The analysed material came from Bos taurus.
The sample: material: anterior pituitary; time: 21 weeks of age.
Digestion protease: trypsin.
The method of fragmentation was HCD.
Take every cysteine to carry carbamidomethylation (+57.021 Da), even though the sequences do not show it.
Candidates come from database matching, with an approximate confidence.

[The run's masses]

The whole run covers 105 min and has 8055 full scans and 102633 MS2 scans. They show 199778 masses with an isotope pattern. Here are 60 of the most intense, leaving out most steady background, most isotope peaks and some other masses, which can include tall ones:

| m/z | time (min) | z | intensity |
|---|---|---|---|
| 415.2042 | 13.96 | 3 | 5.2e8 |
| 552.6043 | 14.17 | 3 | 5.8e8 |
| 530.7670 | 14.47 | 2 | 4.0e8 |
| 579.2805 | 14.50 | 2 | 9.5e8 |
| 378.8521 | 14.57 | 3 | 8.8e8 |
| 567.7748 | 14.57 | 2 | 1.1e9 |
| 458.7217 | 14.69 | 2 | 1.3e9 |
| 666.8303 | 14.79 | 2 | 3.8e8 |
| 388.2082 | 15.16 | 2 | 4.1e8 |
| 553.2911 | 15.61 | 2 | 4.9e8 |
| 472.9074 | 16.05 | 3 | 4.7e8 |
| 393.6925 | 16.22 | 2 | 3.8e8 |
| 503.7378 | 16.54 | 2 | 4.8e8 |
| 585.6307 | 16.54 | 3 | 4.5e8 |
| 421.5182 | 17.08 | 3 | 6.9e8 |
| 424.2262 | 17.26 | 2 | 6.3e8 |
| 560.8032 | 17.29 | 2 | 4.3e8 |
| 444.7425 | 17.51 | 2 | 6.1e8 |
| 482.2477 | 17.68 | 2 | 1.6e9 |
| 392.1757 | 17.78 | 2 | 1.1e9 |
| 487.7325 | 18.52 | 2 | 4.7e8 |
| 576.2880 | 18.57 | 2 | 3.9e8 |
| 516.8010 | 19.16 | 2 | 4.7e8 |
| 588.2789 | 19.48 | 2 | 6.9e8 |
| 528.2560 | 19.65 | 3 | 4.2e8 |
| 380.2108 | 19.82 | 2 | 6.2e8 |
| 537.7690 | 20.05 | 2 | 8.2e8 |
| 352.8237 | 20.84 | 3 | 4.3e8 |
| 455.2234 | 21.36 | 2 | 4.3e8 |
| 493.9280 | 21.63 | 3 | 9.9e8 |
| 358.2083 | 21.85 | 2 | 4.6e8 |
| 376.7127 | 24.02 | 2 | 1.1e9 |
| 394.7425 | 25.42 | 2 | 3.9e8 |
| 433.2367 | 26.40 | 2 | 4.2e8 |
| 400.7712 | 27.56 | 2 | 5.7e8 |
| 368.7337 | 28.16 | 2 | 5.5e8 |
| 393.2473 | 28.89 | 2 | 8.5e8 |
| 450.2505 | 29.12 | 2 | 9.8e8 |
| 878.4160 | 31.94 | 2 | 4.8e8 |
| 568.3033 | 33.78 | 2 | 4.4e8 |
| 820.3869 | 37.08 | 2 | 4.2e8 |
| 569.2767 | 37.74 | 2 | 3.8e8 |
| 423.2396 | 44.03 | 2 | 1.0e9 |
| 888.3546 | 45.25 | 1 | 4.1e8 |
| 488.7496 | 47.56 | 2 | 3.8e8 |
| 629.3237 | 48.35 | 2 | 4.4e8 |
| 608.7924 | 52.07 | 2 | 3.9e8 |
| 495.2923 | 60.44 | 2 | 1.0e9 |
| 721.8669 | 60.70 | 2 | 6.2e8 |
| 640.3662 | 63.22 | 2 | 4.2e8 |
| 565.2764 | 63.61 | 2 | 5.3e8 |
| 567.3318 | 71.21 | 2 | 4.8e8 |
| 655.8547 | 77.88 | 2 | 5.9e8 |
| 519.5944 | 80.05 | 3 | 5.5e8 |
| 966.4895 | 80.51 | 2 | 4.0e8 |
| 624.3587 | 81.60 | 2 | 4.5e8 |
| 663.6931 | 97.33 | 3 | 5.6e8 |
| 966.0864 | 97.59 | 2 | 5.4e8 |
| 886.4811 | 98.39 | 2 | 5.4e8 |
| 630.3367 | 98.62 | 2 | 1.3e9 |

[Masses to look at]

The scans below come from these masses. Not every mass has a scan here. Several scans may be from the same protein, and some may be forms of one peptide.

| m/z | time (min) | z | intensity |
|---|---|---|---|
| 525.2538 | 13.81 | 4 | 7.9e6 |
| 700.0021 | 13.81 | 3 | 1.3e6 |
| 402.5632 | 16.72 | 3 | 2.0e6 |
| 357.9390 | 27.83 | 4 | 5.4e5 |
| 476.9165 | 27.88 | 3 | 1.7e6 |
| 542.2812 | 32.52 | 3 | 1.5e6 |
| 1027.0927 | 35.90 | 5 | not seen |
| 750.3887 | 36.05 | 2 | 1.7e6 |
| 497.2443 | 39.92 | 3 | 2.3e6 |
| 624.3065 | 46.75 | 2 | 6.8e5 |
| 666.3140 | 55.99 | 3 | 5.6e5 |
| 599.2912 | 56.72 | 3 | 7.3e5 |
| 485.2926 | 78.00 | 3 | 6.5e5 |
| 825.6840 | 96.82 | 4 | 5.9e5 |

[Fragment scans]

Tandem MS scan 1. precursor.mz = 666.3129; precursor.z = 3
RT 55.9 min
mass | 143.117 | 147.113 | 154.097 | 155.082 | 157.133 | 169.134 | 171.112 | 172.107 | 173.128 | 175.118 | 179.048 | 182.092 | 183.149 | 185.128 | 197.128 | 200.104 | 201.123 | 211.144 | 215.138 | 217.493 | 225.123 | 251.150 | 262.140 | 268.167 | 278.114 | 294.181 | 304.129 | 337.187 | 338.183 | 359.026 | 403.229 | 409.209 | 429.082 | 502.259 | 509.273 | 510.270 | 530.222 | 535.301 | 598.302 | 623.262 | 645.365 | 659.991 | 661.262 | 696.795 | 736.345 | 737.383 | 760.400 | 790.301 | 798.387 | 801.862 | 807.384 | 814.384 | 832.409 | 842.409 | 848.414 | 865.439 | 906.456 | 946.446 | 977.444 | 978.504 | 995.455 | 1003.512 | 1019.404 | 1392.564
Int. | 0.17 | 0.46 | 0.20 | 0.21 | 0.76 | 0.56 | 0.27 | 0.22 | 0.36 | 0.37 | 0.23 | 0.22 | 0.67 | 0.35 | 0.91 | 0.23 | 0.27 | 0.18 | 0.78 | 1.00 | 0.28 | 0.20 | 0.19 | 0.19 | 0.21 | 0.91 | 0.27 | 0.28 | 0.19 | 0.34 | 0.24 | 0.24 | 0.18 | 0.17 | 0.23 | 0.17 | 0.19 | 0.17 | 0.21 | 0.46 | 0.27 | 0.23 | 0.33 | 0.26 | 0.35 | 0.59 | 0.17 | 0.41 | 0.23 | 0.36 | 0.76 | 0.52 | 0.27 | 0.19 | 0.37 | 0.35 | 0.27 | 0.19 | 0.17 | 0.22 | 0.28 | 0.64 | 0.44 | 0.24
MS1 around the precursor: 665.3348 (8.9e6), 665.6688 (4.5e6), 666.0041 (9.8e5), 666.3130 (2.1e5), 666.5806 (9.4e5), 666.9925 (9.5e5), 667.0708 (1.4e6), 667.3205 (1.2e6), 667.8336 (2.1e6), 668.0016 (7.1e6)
Annotated peaks: y(1) 147.113, y(2) 262.140, y(3) 409.209, b(4) 530.222, b(5) 661.262, y(6) 737.383, b(6) 790.301, y(7)-NH3 848.414, y(7) 865.439, b(8) 1019.404
Peptide call: ERDEMETQLQSLQFDK
Match confidence: 0.99
From: Golgin A3 (GOLGA3, A0AAA9SFD3)

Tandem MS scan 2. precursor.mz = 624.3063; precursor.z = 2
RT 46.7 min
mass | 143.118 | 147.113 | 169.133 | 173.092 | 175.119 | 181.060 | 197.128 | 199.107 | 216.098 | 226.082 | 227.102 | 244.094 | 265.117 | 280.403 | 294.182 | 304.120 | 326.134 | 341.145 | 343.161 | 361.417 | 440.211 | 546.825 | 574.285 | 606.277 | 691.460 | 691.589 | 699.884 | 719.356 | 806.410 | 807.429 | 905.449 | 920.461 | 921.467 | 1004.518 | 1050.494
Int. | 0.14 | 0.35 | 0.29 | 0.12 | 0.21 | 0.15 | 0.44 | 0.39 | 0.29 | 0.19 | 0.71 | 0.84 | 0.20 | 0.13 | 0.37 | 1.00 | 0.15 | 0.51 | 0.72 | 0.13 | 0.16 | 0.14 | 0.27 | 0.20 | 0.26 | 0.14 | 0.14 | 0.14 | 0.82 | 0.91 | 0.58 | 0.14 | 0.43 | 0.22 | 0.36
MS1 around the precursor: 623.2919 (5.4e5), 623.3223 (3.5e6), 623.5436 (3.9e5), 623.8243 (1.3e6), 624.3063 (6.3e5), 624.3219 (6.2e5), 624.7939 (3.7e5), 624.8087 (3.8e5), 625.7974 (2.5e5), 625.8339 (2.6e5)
Annotated peaks: y(1) 175.119, a(2) 216.098, b(2)-H2O 226.082, b(2) 244.094, b(3)-NH3 326.134, b(3) 343.161, y(6) 719.356, y(8) 905.449, y(9) 1004.518
Peptide call: NEVVSLMEGNR
Match confidence: 0.99
From: Cyclin-dependent kinase 4 inhibitor C (CDKN2C, A7MBB9)

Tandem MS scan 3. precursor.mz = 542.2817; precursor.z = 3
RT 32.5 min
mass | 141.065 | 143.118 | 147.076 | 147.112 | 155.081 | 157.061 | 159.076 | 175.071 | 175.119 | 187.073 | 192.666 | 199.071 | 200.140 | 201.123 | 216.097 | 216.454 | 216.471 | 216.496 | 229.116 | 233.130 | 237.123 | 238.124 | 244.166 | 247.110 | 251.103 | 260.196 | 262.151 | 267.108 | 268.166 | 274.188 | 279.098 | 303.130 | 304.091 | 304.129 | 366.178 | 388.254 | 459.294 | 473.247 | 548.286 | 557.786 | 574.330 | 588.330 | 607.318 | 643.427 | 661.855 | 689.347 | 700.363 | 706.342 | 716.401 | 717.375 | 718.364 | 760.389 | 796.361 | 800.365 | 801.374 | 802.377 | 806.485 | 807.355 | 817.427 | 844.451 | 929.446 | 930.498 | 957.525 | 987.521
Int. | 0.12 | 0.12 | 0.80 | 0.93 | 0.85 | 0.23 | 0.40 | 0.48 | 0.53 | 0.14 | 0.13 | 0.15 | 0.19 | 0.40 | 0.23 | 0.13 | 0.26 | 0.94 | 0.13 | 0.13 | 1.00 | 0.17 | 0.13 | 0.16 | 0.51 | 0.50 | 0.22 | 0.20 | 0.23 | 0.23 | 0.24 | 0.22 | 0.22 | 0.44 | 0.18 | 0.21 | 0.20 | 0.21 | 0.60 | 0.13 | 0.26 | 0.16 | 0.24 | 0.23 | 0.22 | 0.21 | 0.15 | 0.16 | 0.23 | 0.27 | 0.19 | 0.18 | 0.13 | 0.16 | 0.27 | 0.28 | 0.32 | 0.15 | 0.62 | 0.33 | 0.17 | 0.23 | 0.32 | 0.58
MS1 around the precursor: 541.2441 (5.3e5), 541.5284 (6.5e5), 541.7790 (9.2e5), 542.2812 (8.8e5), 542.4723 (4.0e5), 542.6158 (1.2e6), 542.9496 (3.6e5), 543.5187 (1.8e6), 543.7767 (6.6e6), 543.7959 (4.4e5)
Annotated peaks: a(2) 147.076, y(1) 147.112, b(2)-H2O 157.061, b(2) 175.071, y(2) 260.196, b(3) 303.130, int. VEH 366.178, y(4) 388.254, y(5) 459.294, y(6) 588.330, y(12)²⁺ 661.855, y(7) 716.401, y(13)-NH3²⁺ 717.375, y(14)-H2O²⁺ 760.389, y(8) 844.451, y(9) 957.525
Peptide call: SSQVEHLQQEAGALK
Match confidence: 0.99
From: Golgin A3 (GOLGA3, A0AAA9SFD3)

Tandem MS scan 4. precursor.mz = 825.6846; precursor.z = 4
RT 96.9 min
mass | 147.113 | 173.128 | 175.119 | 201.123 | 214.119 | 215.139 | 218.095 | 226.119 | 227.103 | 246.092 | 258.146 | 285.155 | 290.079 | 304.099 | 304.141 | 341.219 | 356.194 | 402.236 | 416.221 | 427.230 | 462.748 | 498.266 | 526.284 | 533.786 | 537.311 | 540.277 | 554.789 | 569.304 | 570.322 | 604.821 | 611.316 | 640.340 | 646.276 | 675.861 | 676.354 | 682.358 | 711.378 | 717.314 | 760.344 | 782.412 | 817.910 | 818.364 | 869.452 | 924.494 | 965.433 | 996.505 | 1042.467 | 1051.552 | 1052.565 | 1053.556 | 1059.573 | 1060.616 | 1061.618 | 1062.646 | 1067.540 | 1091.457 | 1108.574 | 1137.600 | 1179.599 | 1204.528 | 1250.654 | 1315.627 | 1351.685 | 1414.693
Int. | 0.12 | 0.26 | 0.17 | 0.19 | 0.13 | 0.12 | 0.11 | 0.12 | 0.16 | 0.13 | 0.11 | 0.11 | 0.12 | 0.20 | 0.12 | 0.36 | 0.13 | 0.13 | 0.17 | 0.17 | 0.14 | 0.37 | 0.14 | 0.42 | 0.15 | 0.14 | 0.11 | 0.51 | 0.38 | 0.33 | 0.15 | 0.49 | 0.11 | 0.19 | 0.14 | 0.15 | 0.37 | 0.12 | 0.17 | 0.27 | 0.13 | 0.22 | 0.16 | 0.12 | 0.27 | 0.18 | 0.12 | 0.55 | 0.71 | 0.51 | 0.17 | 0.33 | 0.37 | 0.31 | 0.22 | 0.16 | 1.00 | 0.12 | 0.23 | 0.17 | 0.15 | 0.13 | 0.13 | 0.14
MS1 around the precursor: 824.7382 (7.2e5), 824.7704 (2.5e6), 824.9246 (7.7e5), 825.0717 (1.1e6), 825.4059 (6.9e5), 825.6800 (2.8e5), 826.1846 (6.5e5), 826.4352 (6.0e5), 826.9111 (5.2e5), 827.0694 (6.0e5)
Annotated peaks: y(1) 147.113, int. AAA 214.119, int. AAAA 285.155, y(3) 341.219, y(6)²⁺ 356.194, y(11)²⁺ 554.789, b(5) 569.304, b(6) 640.340, y(14)²⁺ 676.354, b(7) 711.378, b(8) 782.412, y(8) 869.452, b(10) 924.494, y(11) 1108.574, b(13) 1137.600, y(12) 1179.599, y(13) 1250.654, y(14) 1351.685
Peptide call: LAQQQAAAAAAAAAAAAAAAAAATTAAPAAASQQNPPK
Match confidence: 0.90
From: Transducin beta like 1 X-linked (TBL1X, G3X7D0)

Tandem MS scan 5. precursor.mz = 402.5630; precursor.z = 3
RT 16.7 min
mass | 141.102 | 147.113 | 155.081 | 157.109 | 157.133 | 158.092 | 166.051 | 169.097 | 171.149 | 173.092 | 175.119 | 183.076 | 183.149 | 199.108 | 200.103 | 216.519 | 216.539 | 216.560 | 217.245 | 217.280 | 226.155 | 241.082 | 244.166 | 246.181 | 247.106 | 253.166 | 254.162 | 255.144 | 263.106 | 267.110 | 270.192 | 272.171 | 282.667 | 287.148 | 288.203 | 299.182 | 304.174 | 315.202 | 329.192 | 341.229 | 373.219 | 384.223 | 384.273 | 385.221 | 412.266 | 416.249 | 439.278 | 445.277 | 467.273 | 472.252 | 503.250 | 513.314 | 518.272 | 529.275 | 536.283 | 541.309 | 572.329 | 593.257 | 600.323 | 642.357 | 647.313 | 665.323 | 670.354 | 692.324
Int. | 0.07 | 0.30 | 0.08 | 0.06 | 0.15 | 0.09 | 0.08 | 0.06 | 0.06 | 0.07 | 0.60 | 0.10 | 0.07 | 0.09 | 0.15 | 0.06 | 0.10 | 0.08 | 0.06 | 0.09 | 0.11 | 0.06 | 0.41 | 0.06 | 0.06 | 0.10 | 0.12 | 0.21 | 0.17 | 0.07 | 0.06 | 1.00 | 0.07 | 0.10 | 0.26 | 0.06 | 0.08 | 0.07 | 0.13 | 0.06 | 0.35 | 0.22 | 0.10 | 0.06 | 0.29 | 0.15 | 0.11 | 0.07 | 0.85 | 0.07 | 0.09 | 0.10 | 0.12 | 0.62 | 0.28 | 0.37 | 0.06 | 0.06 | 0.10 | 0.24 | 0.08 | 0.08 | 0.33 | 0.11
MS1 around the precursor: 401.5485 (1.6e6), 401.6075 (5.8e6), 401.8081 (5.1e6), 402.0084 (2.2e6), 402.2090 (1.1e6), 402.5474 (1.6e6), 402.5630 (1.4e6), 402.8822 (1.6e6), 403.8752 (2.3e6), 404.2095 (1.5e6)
Annotated peaks: y(1)-H2O 157.109, y(1)-NH3 158.092, y(1) 175.119, y(2)-H2O 254.162, y(2)-NH3 255.144, y(2) 272.171, b(6)²⁺ 282.667, b(3) 299.182, a(5) 439.278, b(5) 467.273, y(4) 472.252, y(5) 529.275, y(6) 642.357
Peptide call: AARPAPLGAEPR
Match confidence: 0.99
From: ENDOD1 protein (ENDOD1, A7YY77)
Likely interfering peptide: LRAAEEYTPR/3 at m/z 402.55, with b(2) 270.192, b(3) 341.229, y(3) 373.219, b(4) 412.266, y(4) 536.283, b(5) 541.309, y(5) 665.323, b(6) 670.354

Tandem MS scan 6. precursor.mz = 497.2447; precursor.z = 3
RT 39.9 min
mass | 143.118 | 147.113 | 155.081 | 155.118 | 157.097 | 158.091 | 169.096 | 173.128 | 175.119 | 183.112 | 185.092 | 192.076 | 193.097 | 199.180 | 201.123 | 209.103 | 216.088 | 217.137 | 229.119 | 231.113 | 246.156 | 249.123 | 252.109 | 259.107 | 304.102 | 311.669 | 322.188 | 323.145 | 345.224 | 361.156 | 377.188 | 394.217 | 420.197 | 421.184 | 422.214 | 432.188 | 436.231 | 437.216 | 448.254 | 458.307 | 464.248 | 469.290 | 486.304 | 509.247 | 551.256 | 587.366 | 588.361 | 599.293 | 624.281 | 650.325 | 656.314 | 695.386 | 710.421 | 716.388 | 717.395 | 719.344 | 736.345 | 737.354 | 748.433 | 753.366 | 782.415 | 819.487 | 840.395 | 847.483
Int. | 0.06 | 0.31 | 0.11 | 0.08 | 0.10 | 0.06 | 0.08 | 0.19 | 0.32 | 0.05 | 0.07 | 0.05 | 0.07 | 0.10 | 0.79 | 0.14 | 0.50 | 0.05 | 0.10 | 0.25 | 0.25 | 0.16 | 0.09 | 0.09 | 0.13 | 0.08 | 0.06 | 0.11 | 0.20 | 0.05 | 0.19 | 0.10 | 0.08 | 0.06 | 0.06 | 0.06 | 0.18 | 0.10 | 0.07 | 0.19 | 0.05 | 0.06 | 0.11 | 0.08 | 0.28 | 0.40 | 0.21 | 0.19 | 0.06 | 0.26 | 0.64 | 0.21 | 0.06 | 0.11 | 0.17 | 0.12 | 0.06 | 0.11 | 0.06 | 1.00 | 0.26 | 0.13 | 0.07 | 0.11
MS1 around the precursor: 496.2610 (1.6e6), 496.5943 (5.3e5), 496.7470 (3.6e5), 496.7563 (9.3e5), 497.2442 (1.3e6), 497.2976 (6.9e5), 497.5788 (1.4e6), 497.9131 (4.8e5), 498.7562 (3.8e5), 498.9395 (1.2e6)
Annotated peaks: int. PG 155.081, int. SP-CO 157.097, y(1)-NH3 158.091, y(1) 175.119, int. SP 185.092, a(2) 201.123, int. AH 209.103, b(2) 229.119, int. HN 252.109, y(2) 322.188, int. AHN 323.145, y(6)²⁺ 377.188, int. AHNV 422.214, int. PGYN 432.188, y(3) 436.231, b(4) 437.216, b(5) 551.256, y(4) 599.293, b(6) 650.325, y(5) 656.314, b(7)-H2O 719.344, y(6)-NH3 736.345, b(7) 737.354, y(6) 753.366, y(7) 840.395
Peptide call: DLAHNVSPGYNFR
Match confidence: 0.99
From: P2X purinoceptor 4 (P2RX4, Q5E9U1)

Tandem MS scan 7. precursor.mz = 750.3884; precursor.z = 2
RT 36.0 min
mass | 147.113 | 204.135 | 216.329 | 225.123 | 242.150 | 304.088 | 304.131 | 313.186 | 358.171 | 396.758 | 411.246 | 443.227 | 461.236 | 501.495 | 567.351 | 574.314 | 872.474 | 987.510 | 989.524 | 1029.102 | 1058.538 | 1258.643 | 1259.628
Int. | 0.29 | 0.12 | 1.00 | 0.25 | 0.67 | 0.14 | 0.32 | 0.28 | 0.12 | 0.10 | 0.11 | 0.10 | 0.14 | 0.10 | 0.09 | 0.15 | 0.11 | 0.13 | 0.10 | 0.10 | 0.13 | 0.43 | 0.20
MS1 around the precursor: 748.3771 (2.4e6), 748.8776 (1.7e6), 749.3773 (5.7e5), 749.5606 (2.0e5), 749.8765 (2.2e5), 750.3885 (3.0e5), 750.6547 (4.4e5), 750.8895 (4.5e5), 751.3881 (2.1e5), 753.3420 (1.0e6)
Annotated peaks: y(1) 147.113, y(2) 204.135, b(2)-NH3 225.123, b(2) 242.150, b(3) 313.186, y(4)-H2O 443.227, y(4) 461.236, y(5) 574.314, y(8) 872.474, y(9) 987.510, y(10) 1058.538, y(12) 1258.643
Peptide call: LQAEADGLQIQEGK
Match confidence: 0.99
From: Golgin A3 (GOLGA3, A0AAA9SFD3)

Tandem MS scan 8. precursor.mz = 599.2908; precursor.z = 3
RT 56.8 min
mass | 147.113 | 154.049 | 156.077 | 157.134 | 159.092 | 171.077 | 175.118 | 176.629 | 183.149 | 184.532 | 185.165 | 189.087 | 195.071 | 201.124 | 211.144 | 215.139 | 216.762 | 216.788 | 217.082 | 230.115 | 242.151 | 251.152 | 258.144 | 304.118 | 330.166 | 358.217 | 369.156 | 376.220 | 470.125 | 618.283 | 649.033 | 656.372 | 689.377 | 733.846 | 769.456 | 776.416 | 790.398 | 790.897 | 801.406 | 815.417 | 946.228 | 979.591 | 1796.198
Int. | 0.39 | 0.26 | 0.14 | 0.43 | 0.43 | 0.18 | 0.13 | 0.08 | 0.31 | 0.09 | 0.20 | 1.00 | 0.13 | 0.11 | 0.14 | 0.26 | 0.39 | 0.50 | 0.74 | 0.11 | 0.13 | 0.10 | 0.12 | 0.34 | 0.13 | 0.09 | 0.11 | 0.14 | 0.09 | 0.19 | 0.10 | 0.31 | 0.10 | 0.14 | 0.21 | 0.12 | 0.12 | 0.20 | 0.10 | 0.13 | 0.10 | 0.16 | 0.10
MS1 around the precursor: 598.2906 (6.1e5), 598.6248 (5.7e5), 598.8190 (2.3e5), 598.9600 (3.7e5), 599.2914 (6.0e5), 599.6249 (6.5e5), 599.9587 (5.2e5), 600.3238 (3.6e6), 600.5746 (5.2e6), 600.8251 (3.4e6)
Annotated peaks: y(1) 147.113, a(2) 189.087, b(2) 217.082, y(2)-NH3 258.144, b(3) 330.166, y(3) 376.220, y(12)²⁺ 733.846, y(13)²⁺ 790.398, y(13)²⁺ isotope 790.897
Peptide call: SELEMVREDLSMTQK
Match confidence: 0.90
From: Golgin A3 (GOLGA3, A0AAA9SFD3)

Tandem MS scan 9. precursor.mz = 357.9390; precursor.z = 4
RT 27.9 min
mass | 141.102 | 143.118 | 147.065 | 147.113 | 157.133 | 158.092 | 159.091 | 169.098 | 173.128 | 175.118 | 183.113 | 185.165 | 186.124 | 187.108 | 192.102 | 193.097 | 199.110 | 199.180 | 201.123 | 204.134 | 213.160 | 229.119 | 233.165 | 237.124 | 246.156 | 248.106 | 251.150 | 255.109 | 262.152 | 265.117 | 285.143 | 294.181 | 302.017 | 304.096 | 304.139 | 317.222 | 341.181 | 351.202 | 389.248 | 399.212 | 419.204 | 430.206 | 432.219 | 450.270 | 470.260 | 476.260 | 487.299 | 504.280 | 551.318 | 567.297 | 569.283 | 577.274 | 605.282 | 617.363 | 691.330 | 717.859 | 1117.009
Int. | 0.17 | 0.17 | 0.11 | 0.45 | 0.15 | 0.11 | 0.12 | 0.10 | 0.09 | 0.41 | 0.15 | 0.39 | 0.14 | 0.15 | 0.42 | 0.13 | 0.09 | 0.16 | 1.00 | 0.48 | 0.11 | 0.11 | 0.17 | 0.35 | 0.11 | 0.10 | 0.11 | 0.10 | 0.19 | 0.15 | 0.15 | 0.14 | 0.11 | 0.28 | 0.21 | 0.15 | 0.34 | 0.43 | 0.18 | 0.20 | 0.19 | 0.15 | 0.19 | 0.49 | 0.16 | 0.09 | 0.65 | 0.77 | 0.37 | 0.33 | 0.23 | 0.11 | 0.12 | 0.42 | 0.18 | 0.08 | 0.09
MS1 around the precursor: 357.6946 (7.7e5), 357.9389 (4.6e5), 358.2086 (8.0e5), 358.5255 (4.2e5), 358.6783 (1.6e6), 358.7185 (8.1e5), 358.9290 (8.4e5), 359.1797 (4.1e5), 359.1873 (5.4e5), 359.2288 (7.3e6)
Annotated peaks: y(1)-NH3 158.092, y(1) 175.118, y(2) 246.156, b(2)-NH3 255.109, y(5)²⁺ 285.143, b(4) 430.206, y(4) 432.219, y(5) 569.283, b(5) 577.274
Peptide call: DRTGFAVIHDAAR
Match confidence: 0.90
From: Cyclin-dependent kinase 4 inhibitor C (CDKN2C, A7MBB9)

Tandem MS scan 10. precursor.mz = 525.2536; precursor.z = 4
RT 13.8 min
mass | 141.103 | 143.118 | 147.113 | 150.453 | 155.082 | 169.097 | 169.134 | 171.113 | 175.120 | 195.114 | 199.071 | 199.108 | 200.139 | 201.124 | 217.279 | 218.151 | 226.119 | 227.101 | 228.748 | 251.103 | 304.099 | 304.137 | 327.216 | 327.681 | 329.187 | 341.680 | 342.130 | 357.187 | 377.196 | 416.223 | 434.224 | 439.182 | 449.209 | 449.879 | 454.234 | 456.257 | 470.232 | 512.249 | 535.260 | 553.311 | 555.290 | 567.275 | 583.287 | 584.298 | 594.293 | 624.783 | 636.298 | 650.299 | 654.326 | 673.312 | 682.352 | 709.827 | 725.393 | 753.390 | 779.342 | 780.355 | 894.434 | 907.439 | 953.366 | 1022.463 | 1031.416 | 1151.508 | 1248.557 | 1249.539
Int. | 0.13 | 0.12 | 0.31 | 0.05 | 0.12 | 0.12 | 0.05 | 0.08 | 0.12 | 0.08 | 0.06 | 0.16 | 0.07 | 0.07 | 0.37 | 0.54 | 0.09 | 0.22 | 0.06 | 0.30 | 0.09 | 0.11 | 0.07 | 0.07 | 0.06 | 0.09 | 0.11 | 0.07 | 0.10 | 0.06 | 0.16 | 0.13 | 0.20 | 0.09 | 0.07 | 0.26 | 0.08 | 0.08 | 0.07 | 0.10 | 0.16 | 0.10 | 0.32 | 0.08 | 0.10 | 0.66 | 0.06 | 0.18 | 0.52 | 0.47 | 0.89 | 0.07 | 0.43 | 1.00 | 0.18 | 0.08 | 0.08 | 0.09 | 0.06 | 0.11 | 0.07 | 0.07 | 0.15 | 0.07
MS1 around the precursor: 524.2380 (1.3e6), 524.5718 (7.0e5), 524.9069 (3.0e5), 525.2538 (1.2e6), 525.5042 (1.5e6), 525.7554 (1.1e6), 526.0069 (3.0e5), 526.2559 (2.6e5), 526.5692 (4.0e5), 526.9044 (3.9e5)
Annotated peaks: int. AP-CO 141.103, a(2) 143.118, y(1) 147.113, int. AP 169.097, b(2) 171.113, int. PP 195.114, int. EP-CO 199.108, y(2)-H2O 200.139, y(2)-NH3 201.124, y(2) 218.151, int. EP 227.101, b(3) 327.216, b(6)²⁺ 341.680, int. PED 342.130, int. ARE 357.187, b(7)²⁺ 377.196, y(4) 434.224, int. PPED 439.182, y(12)³⁺ 449.209, b(4) 456.257, int. REPE 512.249, b(5) 553.311, int. PPEDK 567.275, y(11)²⁺ 624.783, y(6) 650.299, y(12)²⁺ 673.312, b(6) 682.352, a(7) 725.393, b(7) 753.390, y(7) 779.342, y(8) 907.439, y(9) 1022.463, y(10) 1151.508, y(11) 1248.557
Peptide call: VAREPEAPPEDKESESEAK
Match confidence: 0.99
From: Phosphatidate cytidylyltransferase 2 (CDS2, A0JNC1)

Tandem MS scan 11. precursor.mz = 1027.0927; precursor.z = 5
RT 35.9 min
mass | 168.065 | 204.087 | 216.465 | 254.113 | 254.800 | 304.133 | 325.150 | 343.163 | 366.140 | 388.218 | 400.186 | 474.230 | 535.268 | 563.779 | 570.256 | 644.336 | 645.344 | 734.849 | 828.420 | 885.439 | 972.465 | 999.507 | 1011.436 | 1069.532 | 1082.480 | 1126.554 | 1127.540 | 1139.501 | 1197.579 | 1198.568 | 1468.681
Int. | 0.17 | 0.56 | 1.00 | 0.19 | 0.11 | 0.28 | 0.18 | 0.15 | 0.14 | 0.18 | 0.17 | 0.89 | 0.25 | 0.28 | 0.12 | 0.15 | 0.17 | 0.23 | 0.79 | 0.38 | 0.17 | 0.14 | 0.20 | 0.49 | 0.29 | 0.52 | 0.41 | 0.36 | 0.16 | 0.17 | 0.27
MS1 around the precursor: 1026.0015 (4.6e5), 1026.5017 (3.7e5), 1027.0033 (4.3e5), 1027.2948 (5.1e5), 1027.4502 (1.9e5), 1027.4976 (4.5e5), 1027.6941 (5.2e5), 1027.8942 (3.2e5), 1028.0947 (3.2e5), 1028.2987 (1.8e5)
Annotated peaks: no assignments
Peptide call: unknown

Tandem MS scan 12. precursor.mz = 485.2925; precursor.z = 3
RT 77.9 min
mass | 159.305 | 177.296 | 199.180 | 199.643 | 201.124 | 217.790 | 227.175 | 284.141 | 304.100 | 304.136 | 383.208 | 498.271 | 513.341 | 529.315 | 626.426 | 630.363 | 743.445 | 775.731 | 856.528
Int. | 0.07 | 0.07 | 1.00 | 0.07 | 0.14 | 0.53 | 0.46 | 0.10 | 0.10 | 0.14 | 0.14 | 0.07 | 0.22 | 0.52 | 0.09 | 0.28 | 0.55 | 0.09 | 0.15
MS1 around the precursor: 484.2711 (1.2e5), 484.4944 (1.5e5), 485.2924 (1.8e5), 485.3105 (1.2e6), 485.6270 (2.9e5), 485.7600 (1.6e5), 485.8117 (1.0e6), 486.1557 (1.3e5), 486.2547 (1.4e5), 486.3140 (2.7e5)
Annotated peaks: no assignments
Peptide call: no peptide assigned

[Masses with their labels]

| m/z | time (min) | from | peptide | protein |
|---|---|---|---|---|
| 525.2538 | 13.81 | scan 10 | VAREPEAPPEDKESESEAK | CDS2 |
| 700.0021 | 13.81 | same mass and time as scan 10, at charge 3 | VAREPEAPPEDKESESEAK | CDS2 |
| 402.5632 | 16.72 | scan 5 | AARPAPLGAEPR | ENDOD1 |
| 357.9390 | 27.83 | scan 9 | DRTGFAVIHDAAR | CDKN2C |
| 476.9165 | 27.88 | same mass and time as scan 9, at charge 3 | DRTGFAVIHDAAR | CDKN2C |
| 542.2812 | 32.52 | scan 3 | SSQVEHLQQEAGALK | GOLGA3 |
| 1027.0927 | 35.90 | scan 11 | unassigned | - |
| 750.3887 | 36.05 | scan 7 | LQAEADGLQIQEGK | GOLGA3 |
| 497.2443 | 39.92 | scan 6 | DLAHNVSPGYNFR | P2RX4 |
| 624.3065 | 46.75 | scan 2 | NEVVSLMEGNR | CDKN2C |
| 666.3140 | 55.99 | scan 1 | ERDEMETQLQSLQFDK | GOLGA3 |
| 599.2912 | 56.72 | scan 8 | SELEMVREDLSMTQK | GOLGA3 |
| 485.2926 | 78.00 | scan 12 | unassigned | - |
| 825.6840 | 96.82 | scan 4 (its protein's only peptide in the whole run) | LAQQQAAAAAAAAAAAAAAAAAATTAAPAAASQQNPPK | TBL1X (rests on one peptide) |

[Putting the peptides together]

- Scans 1, 3, 7 and 8: 4 peptides of Golgin A3 (GOLGA3, A0AAA9SFD3). These scans cover residues 810-824, 917-932, 1222-1235 and 1319-1333 of its 1496 residues.
- Scans 2 and 9: 2 peptides of Cyclin-dependent kinase 4 inhibitor C (CDKN2C, A7MBB9). These scans cover residues 67-79 and 150-160 of its 168 residues.